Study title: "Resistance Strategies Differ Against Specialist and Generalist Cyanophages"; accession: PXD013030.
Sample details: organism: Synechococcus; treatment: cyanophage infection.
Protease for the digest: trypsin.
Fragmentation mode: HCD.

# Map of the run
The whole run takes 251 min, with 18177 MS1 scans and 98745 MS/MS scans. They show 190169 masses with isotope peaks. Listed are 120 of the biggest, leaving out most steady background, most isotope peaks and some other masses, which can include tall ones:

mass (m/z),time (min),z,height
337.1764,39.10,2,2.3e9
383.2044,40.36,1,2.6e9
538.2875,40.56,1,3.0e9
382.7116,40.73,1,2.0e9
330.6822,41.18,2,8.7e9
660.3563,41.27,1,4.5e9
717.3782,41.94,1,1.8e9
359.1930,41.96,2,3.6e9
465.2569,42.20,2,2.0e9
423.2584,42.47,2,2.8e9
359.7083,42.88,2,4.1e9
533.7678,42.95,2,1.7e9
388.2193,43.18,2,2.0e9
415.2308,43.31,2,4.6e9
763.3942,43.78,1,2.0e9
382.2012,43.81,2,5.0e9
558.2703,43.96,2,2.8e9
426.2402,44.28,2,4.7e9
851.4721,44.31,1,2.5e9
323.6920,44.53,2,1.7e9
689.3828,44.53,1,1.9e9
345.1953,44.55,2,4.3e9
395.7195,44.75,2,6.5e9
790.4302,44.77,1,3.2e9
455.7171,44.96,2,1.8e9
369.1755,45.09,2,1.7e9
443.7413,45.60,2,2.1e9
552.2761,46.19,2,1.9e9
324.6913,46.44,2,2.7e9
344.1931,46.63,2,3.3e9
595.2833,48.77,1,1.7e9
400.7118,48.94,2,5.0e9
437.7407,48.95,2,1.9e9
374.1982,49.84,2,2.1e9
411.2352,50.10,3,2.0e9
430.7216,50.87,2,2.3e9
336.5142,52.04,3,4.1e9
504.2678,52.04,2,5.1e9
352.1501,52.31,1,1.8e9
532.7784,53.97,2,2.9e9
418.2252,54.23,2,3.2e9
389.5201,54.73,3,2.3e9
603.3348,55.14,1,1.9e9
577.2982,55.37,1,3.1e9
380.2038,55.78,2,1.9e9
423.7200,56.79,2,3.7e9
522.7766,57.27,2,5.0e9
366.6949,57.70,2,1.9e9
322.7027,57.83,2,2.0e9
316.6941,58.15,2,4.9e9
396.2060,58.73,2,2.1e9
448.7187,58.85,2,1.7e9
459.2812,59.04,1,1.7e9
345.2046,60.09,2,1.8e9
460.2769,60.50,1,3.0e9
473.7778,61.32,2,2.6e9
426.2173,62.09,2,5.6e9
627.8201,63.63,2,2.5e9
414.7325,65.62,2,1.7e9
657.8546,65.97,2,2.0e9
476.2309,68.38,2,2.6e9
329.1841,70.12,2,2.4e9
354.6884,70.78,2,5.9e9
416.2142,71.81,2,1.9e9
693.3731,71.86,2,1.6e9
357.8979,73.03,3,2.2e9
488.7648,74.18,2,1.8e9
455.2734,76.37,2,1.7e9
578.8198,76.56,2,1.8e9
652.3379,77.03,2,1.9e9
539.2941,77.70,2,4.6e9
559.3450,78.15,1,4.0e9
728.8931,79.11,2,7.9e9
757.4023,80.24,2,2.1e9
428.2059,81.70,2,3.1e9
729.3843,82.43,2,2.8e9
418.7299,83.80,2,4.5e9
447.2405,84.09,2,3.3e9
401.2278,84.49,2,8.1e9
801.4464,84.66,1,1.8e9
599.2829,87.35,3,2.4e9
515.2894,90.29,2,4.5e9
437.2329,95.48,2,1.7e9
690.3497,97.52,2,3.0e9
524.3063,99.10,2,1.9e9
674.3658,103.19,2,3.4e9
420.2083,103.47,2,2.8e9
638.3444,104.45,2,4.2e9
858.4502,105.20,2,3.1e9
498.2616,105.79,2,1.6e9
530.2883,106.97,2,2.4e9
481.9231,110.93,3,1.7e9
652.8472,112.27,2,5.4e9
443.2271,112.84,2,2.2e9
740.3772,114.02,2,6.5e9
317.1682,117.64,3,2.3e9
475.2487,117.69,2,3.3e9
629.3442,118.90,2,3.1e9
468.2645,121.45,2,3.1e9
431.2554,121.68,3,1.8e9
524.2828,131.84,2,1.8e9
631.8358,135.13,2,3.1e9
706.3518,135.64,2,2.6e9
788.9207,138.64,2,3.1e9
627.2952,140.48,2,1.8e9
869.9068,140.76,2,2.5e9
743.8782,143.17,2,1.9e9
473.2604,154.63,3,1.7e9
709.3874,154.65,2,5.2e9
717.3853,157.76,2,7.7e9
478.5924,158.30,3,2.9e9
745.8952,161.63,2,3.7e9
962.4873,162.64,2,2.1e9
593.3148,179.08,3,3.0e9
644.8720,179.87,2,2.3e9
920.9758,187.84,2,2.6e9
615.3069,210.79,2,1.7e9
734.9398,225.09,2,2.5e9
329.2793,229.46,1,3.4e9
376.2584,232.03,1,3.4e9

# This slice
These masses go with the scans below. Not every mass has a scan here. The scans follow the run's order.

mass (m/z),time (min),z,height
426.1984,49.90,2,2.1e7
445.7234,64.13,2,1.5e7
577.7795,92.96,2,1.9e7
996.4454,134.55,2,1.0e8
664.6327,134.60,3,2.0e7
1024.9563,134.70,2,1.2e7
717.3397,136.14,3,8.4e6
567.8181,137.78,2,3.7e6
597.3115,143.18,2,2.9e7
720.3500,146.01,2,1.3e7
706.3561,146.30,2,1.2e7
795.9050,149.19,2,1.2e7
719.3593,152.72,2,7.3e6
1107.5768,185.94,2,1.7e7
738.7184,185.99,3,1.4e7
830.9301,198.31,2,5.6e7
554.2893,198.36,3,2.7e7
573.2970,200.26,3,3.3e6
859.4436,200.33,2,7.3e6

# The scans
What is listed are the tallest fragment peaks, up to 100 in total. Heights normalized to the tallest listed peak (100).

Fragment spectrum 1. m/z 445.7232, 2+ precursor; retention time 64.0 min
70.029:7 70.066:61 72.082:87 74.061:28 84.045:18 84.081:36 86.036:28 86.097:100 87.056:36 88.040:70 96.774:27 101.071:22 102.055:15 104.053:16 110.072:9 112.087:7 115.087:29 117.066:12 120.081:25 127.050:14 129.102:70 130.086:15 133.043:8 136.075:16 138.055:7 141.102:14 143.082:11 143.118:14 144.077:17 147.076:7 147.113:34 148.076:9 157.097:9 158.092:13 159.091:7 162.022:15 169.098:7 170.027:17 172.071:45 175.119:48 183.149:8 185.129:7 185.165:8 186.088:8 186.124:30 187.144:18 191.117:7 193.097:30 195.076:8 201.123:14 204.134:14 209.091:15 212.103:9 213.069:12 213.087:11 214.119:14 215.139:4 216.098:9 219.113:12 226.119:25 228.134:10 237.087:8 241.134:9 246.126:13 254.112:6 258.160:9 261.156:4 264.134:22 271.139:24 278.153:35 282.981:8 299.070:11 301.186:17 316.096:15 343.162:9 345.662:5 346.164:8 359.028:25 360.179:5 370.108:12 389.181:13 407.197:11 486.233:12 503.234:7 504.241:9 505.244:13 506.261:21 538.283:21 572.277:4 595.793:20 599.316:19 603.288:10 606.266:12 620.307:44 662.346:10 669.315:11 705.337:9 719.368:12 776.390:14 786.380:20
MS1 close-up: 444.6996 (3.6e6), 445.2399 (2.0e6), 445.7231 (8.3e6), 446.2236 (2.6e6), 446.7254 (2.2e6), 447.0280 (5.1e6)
Peak assignments: 72.08 -> V immonium; 129.10 -> y(1)-H2O; 172.07 -> b(2); 620.31 -> y(5); 87.06 -> a(1); 84.08 -> K-NH3 immonium; 278.15 -> y(2); 147.11 -> y(1); 271.14 -> b(3); 506.26 -> y(4); 84.05 -> E-H2O immonium; 144.08 -> a(2); 104.05 -> M immonium; 130.09 -> y(1)-NH3; 102.06 -> E immonium; 776.39 -> y(7); 389.18 -> y(3)-H2O; 719.37 -> y(6); 407.20 -> y(3); 343.16 -> internal NVE; 254.11 -> b(3)-NH3
Top hit: NGVNVEMK, 0.99

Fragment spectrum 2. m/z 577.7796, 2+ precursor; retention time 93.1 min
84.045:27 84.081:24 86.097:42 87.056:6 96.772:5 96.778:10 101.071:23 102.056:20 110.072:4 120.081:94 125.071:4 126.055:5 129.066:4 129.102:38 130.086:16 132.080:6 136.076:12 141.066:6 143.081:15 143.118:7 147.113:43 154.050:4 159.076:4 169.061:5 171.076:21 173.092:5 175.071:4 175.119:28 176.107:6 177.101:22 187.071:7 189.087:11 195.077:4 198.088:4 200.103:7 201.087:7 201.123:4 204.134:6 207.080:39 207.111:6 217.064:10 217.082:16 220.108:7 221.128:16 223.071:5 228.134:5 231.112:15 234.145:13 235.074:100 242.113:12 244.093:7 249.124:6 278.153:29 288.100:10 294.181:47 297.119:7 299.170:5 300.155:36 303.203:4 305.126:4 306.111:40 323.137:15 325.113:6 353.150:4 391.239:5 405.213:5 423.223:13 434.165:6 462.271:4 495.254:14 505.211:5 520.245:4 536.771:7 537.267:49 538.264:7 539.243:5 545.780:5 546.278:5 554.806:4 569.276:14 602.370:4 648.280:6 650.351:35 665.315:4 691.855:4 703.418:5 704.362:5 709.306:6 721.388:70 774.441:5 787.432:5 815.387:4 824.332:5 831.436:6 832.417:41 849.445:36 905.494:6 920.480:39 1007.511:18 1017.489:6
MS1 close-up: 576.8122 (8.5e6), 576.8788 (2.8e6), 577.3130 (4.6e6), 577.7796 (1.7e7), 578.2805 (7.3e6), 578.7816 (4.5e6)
Peak assignments: 235.07 -> b(2); 120.08 -> F immonium; 721.39 -> y(6); 537.27 -> y(4); 294.18 -> y(2); 147.11 -> y(1); 86.10 -> L/I immonium; 832.42 -> y(7)-NH3; 306.11 -> b(3); 920.48 -> y(8); 207.08 -> a(2); 129.10 -> y(1)-H2O; 849.45 -> y(7); 650.35 -> y(5); 84.05 -> E-H2O immonium; 84.08 -> K-NH3 immonium; 101.07 -> Q immonium; 171.08 -> b(2)-CH4SO; 102.06 -> E immonium; 1007.51 -> y(9); 130.09 -> y(1)-NH3; 495.25 -> y(9)-H2O 2+; 423.22 -> y(3); 242.11 -> b(3)-CH4SO; 288.10 -> b(3)-H2O; 217.06 -> b(2)-H2O; 200.10 -> internal AQ; 244.09 -> internal NE; 87.06 -> N immonium; 831.44 -> y(7)-H2O; 141.07 -> internal SA-H2O; 434.17 -> b(4); 704.36 -> y(6)-NH3; 546.28 -> prec-CH4SO 2+ 13C; 405.21 -> y(3)-H2O; 545.78 -> prec-CH4SO 2+; 505.21 -> b(5); 299.17 -> internal ALN; 228.13 -> internal LN; 520.25 -> y(4)-NH3; 159.08 -> internal SA
Top hit: M(+15.99)SAQALNEFK, 0.99

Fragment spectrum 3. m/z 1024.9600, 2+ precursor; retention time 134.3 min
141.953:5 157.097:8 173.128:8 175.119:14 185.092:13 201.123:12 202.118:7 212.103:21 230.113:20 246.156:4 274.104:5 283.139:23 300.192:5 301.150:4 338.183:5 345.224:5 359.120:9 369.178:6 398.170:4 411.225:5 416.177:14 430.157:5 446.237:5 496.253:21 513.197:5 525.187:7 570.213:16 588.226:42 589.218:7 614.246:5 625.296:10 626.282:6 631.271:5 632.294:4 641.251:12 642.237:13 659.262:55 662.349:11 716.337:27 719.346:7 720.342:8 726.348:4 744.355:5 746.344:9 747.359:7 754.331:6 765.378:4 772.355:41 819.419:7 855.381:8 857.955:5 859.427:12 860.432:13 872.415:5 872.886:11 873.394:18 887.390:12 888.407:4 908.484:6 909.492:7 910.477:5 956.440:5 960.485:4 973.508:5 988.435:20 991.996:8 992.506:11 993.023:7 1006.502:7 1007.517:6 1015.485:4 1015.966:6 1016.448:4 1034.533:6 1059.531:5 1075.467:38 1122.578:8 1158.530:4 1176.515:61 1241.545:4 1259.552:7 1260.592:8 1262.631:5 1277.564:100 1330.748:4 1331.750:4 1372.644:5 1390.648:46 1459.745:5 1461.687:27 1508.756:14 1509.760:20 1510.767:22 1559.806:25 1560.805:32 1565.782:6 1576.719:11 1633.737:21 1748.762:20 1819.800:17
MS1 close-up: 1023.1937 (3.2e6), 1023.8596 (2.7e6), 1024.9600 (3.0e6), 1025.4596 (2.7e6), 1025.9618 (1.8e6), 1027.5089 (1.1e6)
Peak assignments: 1176.52 -> y(10); 659.26 -> b(7); 1390.65 -> y(12); 588.23 -> b(6); 772.36 -> b(8); 1075.47 -> y(9); 1461.69 -> y(13); 283.14 -> b(3)-H2O; 496.25 -> y(4); 212.10 -> b(2)-H2O; 1633.74 -> y(15); 230.11 -> b(2); 1748.76 -> y(16); 988.44 -> y(8); 873.39 -> b(9); 1819.80 -> y(17); 570.21 -> b(6)-H2O; 416.18 -> b(4); 175.12 -> y(1); 887.39 -> y(7); 641.25 -> b(7)-H2O; 1576.72 -> y(14); 625.30 -> y(5); 359.12 -> internal ADGD; 855.38 -> b(9)-H2O; 202.12 -> a(2); 754.33 -> b(8)-H2O; 338.18 -> y(2); 956.44 -> b(10)-H2O; 631.27 -> a(7); 1372.64 -> y(12)-H2O; 744.36 -> a(8); 398.17 -> b(4)-H2O; 1016.45 -> prec-NH3 2+; 301.15 -> b(3)
Top hit: (+57.02)-ATADGDALTTSTDFEGTYR, 0.40

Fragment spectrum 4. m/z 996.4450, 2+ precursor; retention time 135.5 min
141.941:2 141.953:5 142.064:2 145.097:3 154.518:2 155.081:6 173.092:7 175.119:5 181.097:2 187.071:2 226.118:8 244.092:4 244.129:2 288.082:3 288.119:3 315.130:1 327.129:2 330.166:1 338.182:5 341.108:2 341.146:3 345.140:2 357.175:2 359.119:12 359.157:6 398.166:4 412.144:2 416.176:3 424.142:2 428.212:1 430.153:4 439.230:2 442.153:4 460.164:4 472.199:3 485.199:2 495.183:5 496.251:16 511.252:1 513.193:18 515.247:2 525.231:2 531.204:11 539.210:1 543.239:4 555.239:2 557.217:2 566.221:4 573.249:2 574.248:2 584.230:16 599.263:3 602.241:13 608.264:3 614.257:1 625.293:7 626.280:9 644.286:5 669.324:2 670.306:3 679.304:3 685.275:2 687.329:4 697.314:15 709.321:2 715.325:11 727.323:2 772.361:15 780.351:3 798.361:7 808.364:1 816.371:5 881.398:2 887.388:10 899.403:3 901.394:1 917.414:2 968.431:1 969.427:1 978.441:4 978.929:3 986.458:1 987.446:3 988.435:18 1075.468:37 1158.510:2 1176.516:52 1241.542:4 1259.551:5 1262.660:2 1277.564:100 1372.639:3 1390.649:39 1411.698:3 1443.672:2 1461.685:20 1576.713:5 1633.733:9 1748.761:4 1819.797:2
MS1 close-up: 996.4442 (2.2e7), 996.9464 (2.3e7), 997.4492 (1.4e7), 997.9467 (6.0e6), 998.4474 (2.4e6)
Peak assignments: 1277.56 -> y(11); 1176.52 -> y(10); 1390.65 -> y(12); 1075.47 -> y(9); 1461.69 -> y(13); 513.19 -> b(6)-H2O; 988.44 -> y(8); 584.23 -> b(7)-H2O; 496.25 -> y(4); 772.36 -> y(6); 697.31 -> b(8)-H2O; 602.24 -> b(7); 359.12 -> internal ADGD; 715.33 -> b(8); 531.20 -> b(6); 887.39 -> y(7); 1633.73 -> y(15); 226.12 -> b(3)-H2O; 173.09 -> b(2); 625.29 -> y(5); 798.36 -> b(9)-H2O; 155.08 -> b(2)-H2O; 359.16 -> b(4); 1576.71 -> y(14); 175.12 -> y(1); 1259.55 -> y(11)-H2O; 816.37 -> b(9); 338.18 -> y(2); 687.33 -> a(8); 244.09 -> internal ADG; 1748.76 -> y(16); 398.17 -> b(5)-H2O; 1372.64 -> y(12)-H2O; 899.40 -> b(10)-H2O; 780.35 -> y(14)-NH3 2+; 288.08 -> internal DGD; 987.45 -> prec-H2O 2+; 416.18 -> b(5); 145.10 -> a(2); 608.26 -> y(5)-NH3; 288.12 -> internal TAD; 341.15 -> b(4)-H2O; 574.25 -> a(7); 1819.80 -> y(17); 439.23 -> y(3); 1158.51 -> y(10)-H2O; 357.18 -> internal GDAL; 345.14 -> internal TADG; 1443.67 -> y(13)-H2O; 187.07 -> internal AD; 917.41 -> b(10); 244.13 -> b(3); 901.39 -> y(17)-H2O 2+; 808.36 -> y(15)-H2O 2+
Top hit: ATADGDALTTSTDFEGTYR, 0.99

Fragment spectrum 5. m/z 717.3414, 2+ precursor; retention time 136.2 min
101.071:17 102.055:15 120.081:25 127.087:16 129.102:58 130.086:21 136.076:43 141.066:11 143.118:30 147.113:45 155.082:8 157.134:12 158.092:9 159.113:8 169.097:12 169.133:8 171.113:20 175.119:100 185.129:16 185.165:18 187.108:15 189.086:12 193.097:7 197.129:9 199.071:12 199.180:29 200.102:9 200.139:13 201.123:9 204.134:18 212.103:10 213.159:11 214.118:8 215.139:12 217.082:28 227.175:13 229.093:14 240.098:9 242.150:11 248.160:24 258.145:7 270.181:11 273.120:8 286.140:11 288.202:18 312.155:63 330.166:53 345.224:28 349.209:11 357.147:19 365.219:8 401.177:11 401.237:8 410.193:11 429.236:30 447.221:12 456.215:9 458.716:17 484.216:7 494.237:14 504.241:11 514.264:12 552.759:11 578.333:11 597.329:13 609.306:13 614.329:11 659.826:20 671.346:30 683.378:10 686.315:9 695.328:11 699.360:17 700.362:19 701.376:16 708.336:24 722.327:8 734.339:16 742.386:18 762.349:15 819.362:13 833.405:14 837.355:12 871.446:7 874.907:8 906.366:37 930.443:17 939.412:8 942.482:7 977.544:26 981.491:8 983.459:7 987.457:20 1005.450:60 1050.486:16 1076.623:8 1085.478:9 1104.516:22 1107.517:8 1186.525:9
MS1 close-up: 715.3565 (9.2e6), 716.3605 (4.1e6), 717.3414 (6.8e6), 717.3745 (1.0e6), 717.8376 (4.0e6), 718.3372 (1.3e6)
Peak assignments: 312.16 -> b(3)-H2O; 1005.45 -> y(9); 129.10 -> y(1)-H2O; 330.17 -> b(3); 147.11 -> y(1); 429.24 -> b(4); 217.08 -> b(2); 120.08 -> F immonium; 248.16 -> y(2); 708.34 -> prec-H2O 2+; 1104.52 -> y(10); 130.09 -> y(1)-NH3; 659.83 -> y(12) 2+; 734.34 -> y(6); 609.31 -> y(11) 2+; 819.36 -> b(8)-H2O; 597.33 -> y(5); 189.09 -> a(2); 199.07 -> b(2)-H2O; 837.36 -> b(8); 552.76 -> y(10) 2+; 349.21 -> y(3); 1186.53 -> b(11); 1085.48 -> b(10); 401.24 -> a(4)
Top hit: DTLVVGDDTFTTK + a sodium ion in place of a proton (+21.982 Da) (site open), 0.90

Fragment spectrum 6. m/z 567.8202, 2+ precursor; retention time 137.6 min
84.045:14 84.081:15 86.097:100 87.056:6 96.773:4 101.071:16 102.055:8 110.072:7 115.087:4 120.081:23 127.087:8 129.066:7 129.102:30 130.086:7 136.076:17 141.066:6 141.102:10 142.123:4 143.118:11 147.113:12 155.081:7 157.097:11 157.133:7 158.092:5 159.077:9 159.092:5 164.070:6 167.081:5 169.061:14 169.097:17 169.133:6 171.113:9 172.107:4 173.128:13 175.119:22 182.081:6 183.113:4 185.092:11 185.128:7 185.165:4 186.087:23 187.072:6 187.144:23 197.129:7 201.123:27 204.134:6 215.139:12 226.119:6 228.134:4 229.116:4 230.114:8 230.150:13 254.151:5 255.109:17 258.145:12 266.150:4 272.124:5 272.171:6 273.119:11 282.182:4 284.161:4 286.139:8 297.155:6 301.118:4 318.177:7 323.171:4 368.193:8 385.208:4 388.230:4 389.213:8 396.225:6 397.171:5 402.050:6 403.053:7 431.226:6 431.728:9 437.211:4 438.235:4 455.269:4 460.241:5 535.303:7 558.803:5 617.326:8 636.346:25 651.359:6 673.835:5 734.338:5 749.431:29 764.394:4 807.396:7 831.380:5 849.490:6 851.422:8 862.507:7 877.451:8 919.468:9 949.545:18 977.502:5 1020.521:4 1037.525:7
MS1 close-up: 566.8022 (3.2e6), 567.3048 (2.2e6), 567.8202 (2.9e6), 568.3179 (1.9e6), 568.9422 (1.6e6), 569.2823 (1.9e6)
Peak assignments: 86.10 -> L/I immonium; 749.43 -> y(6); 636.35 -> y(5); 186.09 -> b(2); 120.08 -> F immonium; 175.12 -> y(1); 949.55 -> y(8); 255.11 -> b(3)-H2O; 101.07 -> Q immonium; 84.05 -> Q-NH3 immonium; 169.06 -> b(2)-NH3; 273.12 -> b(3); 368.19 -> b(4)-H2O; 862.51 -> y(7); 535.30 -> y(4); 87.06 -> N immonium; 158.09 -> a(2); 388.23 -> y(3)
Top hit: GQSIITFVNR, 0.90

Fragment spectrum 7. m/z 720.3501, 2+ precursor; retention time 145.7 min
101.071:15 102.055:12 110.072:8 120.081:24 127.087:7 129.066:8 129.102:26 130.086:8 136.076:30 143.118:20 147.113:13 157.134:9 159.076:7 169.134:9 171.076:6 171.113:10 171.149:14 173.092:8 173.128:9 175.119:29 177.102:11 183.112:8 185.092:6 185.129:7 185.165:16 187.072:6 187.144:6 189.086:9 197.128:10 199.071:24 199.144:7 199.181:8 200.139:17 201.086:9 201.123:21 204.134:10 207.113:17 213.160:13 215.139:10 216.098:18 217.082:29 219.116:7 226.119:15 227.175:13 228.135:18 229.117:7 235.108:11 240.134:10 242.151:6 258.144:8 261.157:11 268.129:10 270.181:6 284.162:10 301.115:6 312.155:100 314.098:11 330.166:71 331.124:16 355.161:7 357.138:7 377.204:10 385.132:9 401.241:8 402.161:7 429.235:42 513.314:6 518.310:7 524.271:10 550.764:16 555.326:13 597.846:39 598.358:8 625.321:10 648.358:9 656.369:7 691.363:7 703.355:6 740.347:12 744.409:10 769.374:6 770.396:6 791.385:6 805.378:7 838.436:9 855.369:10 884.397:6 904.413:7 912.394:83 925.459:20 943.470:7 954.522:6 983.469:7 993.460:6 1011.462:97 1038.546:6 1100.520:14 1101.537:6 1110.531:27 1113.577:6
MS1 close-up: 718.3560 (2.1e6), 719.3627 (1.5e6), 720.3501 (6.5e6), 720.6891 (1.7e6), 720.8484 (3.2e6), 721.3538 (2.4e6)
Compared with scan 5, this peptide measures about 6.02 Da heavier. Recurring here: that scan's b(2), b(3), b(4) and y(1). Moved by the same mass: that scan's y(6) to 740.35, y(9) to 1011.46, y(10) to 1110.53.
Peak assignments: 312.16 -> b(3)-H2O; 1011.46 -> y(9); 912.39 -> y(8); 330.17 -> b(3); 429.24 -> b(4); 217.08 -> b(2); 1110.53 -> y(10); 129.10 -> y(1)-H2O; 199.07 -> b(2)-H2O; 120.08 -> F immonium; 185.17 -> internal LV-CO; 171.15 -> internal VV-CO; 147.11 -> y(1); 213.16 -> internal LV; 740.35 -> y(6); 197.13 -> internal TL-H2O; 625.32 -> y(5); 377.20 -> y(3); 215.14 -> internal TL; 524.27 -> y(4); 855.37 -> y(7); 189.09 -> a(2); 401.24 -> a(4); 130.09 -> y(1)-NH3; 258.14 -> y(2)-H2O; 199.14 -> internal VV; 993.46 -> y(9)-H2O; 187.14 -> internal TL-CO
Top hit: DTLVVGDDTFTT(+27.99)K, 0.75 or DTLVVGDDTFT(+27.99)TK, 0.15

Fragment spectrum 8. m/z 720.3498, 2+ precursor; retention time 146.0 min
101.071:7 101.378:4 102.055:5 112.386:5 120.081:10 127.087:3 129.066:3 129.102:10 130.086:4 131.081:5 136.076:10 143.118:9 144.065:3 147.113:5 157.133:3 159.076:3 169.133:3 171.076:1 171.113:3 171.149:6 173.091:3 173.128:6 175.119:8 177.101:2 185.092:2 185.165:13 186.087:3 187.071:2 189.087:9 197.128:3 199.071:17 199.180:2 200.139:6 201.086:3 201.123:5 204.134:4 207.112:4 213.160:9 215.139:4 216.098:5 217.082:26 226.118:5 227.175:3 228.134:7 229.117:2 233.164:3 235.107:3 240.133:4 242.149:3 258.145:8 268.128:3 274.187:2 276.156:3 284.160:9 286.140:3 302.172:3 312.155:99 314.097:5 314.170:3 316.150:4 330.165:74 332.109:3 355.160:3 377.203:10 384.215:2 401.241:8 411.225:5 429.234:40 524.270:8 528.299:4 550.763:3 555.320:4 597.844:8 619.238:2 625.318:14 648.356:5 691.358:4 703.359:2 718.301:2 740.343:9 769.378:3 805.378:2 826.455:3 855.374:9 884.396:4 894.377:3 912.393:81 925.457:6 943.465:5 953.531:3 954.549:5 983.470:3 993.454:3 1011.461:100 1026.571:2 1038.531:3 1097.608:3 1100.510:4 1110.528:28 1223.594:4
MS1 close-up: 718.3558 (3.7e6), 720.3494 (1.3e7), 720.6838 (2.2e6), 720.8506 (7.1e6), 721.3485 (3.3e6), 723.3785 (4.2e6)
Compared with scan 5, this peptide measures about 6.02 Da heavier. The peaks in common include that scan's b(2), b(3), b(4) and y(1). Shifted by that mass: scan 5's y(6) to 740.34, y(9) to 1011.46, y(10) to 1110.53.
Peak assignments: 1011.46 -> y(9); 312.16 -> b(3)-H2O; 912.39 -> y(8); 330.17 -> b(3); 429.23 -> b(4); 1110.53 -> y(10); 217.08 -> b(2); 199.07 -> b(2)-H2O; 625.32 -> y(5); 185.17 -> internal LV-CO; 377.20 -> y(3); 129.10 -> y(1)-H2O; 120.08 -> F immonium; 740.34 -> y(6); 213.16 -> internal LV; 189.09 -> a(2); 855.37 -> y(7); 401.24 -> a(4); 258.15 -> y(2)-H2O; 524.27 -> y(4); 147.11 -> y(1); 411.23 -> b(4)-H2O; 314.10 -> internal DDT-H2O; 215.14 -> internal TL; 130.09 -> y(1)-NH3; 528.30 -> b(5); 302.17 -> a(3); 894.38 -> y(8)-H2O; 993.45 -> y(9)-H2O; 332.11 -> internal DDT; 276.16 -> y(2); 197.13 -> internal TL-H2O
Top hit: DTLVVGDDTFTT(+27.99)K, 0.90

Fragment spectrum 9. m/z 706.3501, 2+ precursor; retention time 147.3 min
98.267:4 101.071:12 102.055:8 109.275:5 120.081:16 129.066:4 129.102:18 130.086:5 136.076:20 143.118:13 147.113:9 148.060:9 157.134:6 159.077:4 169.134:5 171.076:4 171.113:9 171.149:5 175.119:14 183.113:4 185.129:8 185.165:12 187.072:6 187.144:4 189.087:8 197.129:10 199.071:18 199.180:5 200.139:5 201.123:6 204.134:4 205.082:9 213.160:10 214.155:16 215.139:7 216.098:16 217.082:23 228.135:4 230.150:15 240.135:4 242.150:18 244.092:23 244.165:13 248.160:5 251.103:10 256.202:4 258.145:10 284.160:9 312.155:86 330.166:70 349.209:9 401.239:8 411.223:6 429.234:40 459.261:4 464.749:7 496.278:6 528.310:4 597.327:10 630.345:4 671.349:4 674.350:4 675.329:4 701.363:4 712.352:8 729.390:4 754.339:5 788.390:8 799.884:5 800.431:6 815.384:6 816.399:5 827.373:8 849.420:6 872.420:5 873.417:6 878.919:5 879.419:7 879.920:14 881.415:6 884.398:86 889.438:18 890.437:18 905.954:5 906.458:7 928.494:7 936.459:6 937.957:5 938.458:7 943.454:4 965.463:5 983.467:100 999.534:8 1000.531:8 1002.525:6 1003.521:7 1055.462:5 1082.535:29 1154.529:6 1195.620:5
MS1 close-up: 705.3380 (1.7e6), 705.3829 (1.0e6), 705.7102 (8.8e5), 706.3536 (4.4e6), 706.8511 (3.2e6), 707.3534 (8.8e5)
Compared with scan 5, this peptide measures about 21.98 Da lighter. Recurring here: scan 5's b(2), b(3), b(4), y(1), y(2), y(3) and y(5). Moved by the same mass: that scan's b(8) to 815.38, y(6) to 712.35, y(9) to 983.47, y(10) to 1082.54.
Peak assignments: 983.47 -> y(9); 884.40 -> y(8); 312.16 -> b(3)-H2O; 330.17 -> b(3); 429.23 -> b(4); 1082.54 -> y(10); 217.08 -> b(2); 199.07 -> b(2)-H2O; 129.10 -> y(1)-H2O; 120.08 -> F immonium; 230.15 -> y(2)-H2O; 185.17 -> internal LV-CO; 597.33 -> y(5); 213.16 -> internal LV; 197.13 -> internal TL-H2O; 147.11 -> y(1); 349.21 -> y(3); 712.35 -> y(6); 189.09 -> a(2); 827.37 -> y(7); 401.24 -> a(4); 215.14 -> internal TL; 496.28 -> y(4); 411.22 -> b(4)-H2O; 815.38 -> b(8); 130.09 -> y(1)-NH3; 248.16 -> y(2); 965.46 -> y(9)-H2O; 1195.62 -> y(11); 187.14 -> internal TL-CO
Top hit: DTLVVGDDTFTTK, 0.99

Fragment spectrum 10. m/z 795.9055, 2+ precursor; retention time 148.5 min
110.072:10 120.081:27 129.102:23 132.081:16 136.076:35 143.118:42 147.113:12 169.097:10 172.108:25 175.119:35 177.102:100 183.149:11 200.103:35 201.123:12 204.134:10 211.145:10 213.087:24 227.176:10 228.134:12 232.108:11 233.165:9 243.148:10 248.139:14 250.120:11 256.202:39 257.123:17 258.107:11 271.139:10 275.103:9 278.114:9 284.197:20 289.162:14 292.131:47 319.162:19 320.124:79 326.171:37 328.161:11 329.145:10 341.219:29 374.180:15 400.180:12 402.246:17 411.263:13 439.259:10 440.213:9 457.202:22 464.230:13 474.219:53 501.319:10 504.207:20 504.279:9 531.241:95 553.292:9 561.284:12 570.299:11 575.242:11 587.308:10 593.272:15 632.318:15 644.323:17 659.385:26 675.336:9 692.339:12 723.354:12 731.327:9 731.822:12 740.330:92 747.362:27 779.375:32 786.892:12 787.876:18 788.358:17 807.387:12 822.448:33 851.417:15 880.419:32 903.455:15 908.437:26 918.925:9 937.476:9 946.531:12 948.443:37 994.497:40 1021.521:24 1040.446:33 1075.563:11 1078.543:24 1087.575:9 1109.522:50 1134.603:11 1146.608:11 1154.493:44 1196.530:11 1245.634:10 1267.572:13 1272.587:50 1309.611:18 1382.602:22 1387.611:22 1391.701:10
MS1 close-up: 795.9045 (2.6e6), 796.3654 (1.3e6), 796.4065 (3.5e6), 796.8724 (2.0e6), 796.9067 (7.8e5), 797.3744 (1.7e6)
Peak assignments: 531.24 -> y(4); 200.10 -> b(3); 136.08 -> Y immonium; 908.44 -> y(7); 172.11 -> a(3); 1078.54 -> y(9); 1021.52 -> y(8); 129.10 -> y(1)-H2O; 319.16 -> y(2); 644.32 -> y(5); 807.39 -> y(6); 147.11 -> y(1); 786.89 -> prec-H2O 2+; 400.18 -> b(5); 587.31 -> y(10)-H2O 2+; 243.15 -> a(4); 271.14 -> b(4); 1391.70 -> y(12)
Top hit: AAGAELGITYLPDD(+57.02)K, 0.45 or (+57.02)-AAGAELGITYLPDDK, 0.30

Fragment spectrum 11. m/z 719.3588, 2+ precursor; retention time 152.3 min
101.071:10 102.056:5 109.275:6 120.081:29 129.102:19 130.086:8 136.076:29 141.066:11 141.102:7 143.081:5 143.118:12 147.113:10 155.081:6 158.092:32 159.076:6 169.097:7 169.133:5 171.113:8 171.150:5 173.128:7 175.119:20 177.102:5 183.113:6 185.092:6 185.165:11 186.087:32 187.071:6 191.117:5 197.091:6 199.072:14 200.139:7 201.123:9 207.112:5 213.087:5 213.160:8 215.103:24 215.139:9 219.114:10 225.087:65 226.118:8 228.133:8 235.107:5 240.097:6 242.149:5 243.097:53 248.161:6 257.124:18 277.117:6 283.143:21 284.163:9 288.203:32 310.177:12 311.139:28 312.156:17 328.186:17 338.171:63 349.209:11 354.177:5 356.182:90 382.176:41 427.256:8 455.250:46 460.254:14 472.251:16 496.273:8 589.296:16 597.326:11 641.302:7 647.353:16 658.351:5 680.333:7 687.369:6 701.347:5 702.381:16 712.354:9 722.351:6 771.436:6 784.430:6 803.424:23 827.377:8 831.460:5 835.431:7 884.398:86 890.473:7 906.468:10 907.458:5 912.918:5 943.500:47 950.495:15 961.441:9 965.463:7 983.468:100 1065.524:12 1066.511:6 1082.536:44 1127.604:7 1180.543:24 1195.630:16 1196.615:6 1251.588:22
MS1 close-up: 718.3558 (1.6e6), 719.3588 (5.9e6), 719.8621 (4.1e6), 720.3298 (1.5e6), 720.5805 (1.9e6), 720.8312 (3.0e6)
Relative to scan 9, the neutral mass is about 26.02 Da heavier. The peaks in common include scan 9's y(4), y(5), y(6), y(7), y(8), y(9), y(10) and y(11). Moved by the same mass: that scan's b(2) to 243.10, b(3) to 356.18, b(4) to 455.25.
Peak assignments: 983.47 -> y(9); 356.18 -> b(3); 884.40 -> y(8); 225.09 -> b(2)-H2O; 338.17 -> b(3)-H2O; 243.10 -> b(2); 455.25 -> b(4); 1082.54 -> y(10); 120.08 -> F immonium; 215.10 -> a(2); 129.10 -> y(1)-H2O; 328.19 -> a(3); 1195.63 -> y(11); 185.17 -> internal LV-CO; 597.33 -> y(5); 349.21 -> y(3); 147.11 -> y(1); 712.35 -> y(6); 215.14 -> internal TL; 827.38 -> y(7); 213.16 -> internal LV; 427.26 -> a(4); 130.09 -> y(1)-NH3; 496.27 -> y(4); 965.46 -> y(9)-H2O; 248.16 -> y(2)
Top hit: (+26.02)-DTLVVGDDTFTTK, 0.85

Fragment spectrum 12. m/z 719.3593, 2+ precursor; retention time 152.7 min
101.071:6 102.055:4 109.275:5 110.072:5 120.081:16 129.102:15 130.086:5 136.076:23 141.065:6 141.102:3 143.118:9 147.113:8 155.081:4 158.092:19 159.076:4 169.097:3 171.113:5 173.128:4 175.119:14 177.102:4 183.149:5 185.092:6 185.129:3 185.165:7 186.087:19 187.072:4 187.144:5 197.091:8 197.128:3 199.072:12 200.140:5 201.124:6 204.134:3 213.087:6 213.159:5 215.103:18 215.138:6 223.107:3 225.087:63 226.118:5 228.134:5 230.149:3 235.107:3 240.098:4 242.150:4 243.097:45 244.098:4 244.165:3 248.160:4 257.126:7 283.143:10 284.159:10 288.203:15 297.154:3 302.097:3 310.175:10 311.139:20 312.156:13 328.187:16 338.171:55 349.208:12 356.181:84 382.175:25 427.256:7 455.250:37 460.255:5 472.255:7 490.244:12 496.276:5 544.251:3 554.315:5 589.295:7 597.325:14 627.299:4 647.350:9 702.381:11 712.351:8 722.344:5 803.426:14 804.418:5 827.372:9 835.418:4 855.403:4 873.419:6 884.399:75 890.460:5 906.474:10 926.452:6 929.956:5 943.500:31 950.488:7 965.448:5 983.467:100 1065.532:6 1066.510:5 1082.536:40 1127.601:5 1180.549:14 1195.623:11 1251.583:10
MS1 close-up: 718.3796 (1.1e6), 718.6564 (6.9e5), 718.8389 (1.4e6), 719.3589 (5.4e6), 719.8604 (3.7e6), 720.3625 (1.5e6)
The same precursor as scan 11 and at about the same time. Shared peaks include that scan's y(4), y(5), y(6), y(7), y(8), y(9), y(10) and y(11).
Peak assignments: 983.47 -> y(9); 356.18 -> b(3); 884.40 -> y(8); 225.09 -> b(2)-H2O; 338.17 -> b(3)-H2O; 243.10 -> b(2); 1082.54 -> y(10); 455.25 -> b(4); 215.10 -> a(2); 120.08 -> F immonium; 328.19 -> a(3); 129.10 -> y(1)-H2O; 597.33 -> y(5); 349.21 -> y(3); 1195.62 -> y(11); 827.37 -> y(7); 147.11 -> y(1); 712.35 -> y(6); 427.26 -> a(4); 185.17 -> internal LV-CO; 215.14 -> internal TL; 496.28 -> y(4); 187.14 -> internal TL-CO; 130.09 -> y(1)-NH3; 554.32 -> b(5); 213.16 -> internal LV; 965.45 -> y(9)-H2O; 248.16 -> y(2); 230.15 -> y(2)-H2O; 197.13 -> internal TL-H2O
Top hit: (+26.02)-DTLVVGDDTFTTK, 0.85

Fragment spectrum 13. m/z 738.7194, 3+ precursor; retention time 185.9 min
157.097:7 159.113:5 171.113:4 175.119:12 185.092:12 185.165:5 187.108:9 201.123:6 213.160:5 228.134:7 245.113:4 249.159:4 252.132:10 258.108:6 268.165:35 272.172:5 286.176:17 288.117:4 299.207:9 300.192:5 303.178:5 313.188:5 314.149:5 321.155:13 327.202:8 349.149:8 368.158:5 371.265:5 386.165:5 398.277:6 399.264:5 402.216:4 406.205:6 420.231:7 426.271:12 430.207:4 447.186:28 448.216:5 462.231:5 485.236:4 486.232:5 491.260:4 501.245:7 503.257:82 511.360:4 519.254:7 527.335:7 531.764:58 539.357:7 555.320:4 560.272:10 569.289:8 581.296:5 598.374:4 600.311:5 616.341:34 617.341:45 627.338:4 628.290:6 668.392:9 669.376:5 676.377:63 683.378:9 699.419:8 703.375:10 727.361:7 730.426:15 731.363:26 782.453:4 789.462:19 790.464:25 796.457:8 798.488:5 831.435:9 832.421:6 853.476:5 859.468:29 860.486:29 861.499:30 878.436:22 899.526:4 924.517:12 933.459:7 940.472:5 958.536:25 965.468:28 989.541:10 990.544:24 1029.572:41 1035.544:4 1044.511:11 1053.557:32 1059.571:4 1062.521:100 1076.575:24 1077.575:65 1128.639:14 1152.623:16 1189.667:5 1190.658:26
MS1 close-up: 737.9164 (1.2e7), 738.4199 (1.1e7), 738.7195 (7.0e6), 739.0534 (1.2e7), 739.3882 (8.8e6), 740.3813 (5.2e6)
Peak assignments: 1062.52 -> y(10); 503.26 -> y(5); 531.76 -> y(10) 2+; 268.17 -> internal LPG; 616.34 -> y(6); 1053.56 -> b(11); 447.19 -> internal PSFD; 965.47 -> y(9); 731.36 -> y(7); 878.44 -> y(8); 1152.62 -> b(12); 175.12 -> y(1); 924.52 -> b(10); 426.27 -> b(5); 1044.51 -> y(10)-H2O; 252.13 -> y(5) 2+; 560.27 -> internal PSFDL; 299.21 -> a(4); 668.39 -> b(7); 327.20 -> b(4); 796.46 -> b(8); 539.36 -> b(6); 228.13 -> b(3); 406.21 -> y(4); 258.11 -> internal GAE; 398.28 -> a(5); 313.19 -> internal GGVV; 486.23 -> y(5)-NH3; 853.48 -> b(9); 386.17 -> internal EQGA; 581.30 -> y(11) 2+; 511.36 -> a(6); 1035.54 -> b(11)-H2O; 171.11 -> b(2)
Top hit: LGGVVLEQGAEVPSFDLPGSSR, 0.99

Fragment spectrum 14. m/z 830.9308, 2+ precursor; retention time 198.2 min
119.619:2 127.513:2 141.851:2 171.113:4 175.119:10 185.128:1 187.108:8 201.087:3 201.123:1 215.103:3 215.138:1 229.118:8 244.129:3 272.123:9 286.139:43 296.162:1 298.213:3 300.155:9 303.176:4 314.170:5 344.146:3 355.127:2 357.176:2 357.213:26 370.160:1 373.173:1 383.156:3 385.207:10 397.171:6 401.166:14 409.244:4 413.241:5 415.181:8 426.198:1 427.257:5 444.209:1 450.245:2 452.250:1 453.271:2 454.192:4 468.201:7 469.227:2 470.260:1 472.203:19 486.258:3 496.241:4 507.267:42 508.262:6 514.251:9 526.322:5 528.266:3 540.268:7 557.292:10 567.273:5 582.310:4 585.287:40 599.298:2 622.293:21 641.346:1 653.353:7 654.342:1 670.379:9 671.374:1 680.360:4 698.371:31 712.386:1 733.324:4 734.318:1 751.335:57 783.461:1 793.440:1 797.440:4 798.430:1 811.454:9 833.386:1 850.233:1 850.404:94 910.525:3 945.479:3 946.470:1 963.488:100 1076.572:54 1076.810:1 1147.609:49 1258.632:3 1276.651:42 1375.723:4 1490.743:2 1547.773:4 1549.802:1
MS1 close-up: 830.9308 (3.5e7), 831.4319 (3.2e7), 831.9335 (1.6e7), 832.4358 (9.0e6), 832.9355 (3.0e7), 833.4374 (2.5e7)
Peak assignments: 963.49 -> y(8); 850.40 -> y(7); 751.34 -> y(6); 1076.57 -> y(9); 1147.61 -> y(10); 286.14 -> b(3); 507.27 -> y(4); 1276.65 -> y(11); 585.29 -> b(6); 698.37 -> b(7); 357.21 -> a(4); 622.29 -> y(5); 401.17 -> internal GDVE; 175.12 -> y(1); 557.29 -> a(6); 385.21 -> b(4); 272.12 -> internal GDV; 300.16 -> internal VEA; 670.38 -> a(7); 811.45 -> b(8); 514.25 -> b(5); 229.12 -> internal VE; 415.18 -> internal DVEA; 187.11 -> internal DV-CO; 567.27 -> b(6)-H2O; 427.26 -> internal EALL; 413.24 -> internal VEAL; 314.17 -> internal EAL; 680.36 -> b(7)-H2O; 496.24 -> b(5)-H2O; 303.18 -> y(2); 733.32 -> y(6)-H2O; 171.11 -> b(2); 1547.77 -> y(14); 1375.72 -> y(12); 486.26 -> a(5); 1258.63 -> y(11)-H2O; 945.48 -> y(8)-H2O; 201.09 -> internal EA; 344.15 -> internal DVE; 215.10 -> internal DV; 910.53 -> b(9); 298.21 -> internal ALL; 1490.74 -> y(13); 450.25 -> y(3); 833.39 -> y(7)-NH3; 185.13 -> internal AL; 946.47 -> y(8)-NH3; 201.12 -> internal VE-CO; 296.16 -> internal EAL-H2O; 783.46 -> a(8); 793.44 -> b(8)-H2O
Top hit: IGDVEALLVEDGFQR, 0.99

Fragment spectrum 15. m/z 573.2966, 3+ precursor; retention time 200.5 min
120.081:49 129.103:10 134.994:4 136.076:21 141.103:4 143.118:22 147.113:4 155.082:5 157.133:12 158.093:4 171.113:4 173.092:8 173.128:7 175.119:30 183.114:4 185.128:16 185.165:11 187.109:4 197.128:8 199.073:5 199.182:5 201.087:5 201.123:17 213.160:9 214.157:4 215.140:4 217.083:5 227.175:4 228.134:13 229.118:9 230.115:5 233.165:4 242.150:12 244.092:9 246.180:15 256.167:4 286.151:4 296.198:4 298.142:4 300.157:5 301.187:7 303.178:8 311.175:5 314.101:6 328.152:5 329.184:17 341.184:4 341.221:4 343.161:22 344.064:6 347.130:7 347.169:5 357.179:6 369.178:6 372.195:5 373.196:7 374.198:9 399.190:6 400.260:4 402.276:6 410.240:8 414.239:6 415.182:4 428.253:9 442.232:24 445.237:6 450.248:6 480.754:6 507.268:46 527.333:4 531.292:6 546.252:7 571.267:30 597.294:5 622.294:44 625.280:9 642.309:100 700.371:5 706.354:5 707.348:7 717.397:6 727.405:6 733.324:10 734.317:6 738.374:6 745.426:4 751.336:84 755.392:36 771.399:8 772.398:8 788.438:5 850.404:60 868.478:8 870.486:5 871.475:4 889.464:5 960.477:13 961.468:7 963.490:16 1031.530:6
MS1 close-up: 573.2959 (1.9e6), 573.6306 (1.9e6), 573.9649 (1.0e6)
Compared with scan 14, this peptide measures about 57.02 Da heavier. Shared peaks include that scan's y(1), y(2), y(3), y(4), y(5), y(6), y(7) and y(8). Shifted by that mass: scan 14's b(2) to 228.13, b(3) to 343.16, b(4) to 442.23, b(5) to 571.27, b(6) to 642.31.
Peak assignments: 642.31 -> b(6); 751.34 -> y(6); 850.40 -> y(7); 120.08 -> F immonium; 507.27 -> y(4); 622.29 -> y(5); 755.39 -> b(7); 175.12 -> y(1); 571.27 -> b(5); 442.23 -> b(4); 143.12 -> a(1); 343.16 -> b(3); 201.12 -> internal VE-CO; 963.49 -> y(8); 185.13 -> internal AL; 228.13 -> b(2); 157.13 -> internal AL-CO; 185.17 -> internal LV-CO; 733.32 -> y(6)-H2O; 213.16 -> internal LV; 229.12 -> internal VE; 868.48 -> b(8); 303.18 -> y(2); 173.09 -> internal EA-CO; 734.32 -> y(6)-NH3; 450.25 -> y(3); 199.18 -> internal LL-CO; 300.16 -> internal VEA; 201.09 -> internal EA; 286.15 -> y(2)-NH3; 171.11 -> b(1); 158.09 -> y(1)-NH3; 415.18 -> internal DVEA; 227.18 -> internal LL
Top hit: (+57.02)-IGDVEALLVEDGFQR, 0.85

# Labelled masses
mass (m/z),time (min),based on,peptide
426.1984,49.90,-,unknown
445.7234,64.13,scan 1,NGVNVEMK
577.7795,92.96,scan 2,M(+15.99)SAQALNEFK
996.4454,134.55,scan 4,ATADGDALTTSTDFEGTYR
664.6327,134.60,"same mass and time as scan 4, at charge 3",ATADGDALTTSTDFEGTYR
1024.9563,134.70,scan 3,(+57.02)-ATADGDALTTSTDFEGTYR (only a guess)
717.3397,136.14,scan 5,"DTLVVGDDTFTTK and a sodium ion in place of a proton (+21.982 Da), position not fixed by the fragments"
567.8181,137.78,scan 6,GQSIITFVNR
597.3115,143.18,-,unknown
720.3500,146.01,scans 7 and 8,DTLVVGDDTFTT(+27.99)K
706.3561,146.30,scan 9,DTLVVGDDTFTTK
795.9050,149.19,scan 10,AAGAELGITYLPDD(+57.02)K (only a guess)
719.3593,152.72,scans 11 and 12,(+26.02)-DTLVVGDDTFTTK
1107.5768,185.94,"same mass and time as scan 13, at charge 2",LGGVVLEQGAEVPSFDLPGSSR
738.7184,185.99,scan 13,LGGVVLEQGAEVPSFDLPGSSR
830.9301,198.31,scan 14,IGDVEALLVEDGFQR
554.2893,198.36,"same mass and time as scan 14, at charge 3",IGDVEALLVEDGFQR
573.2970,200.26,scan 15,(+57.02)-IGDVEALLVEDGFQR
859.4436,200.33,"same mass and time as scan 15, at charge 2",(+57.02)-IGDVEALLVEDGFQR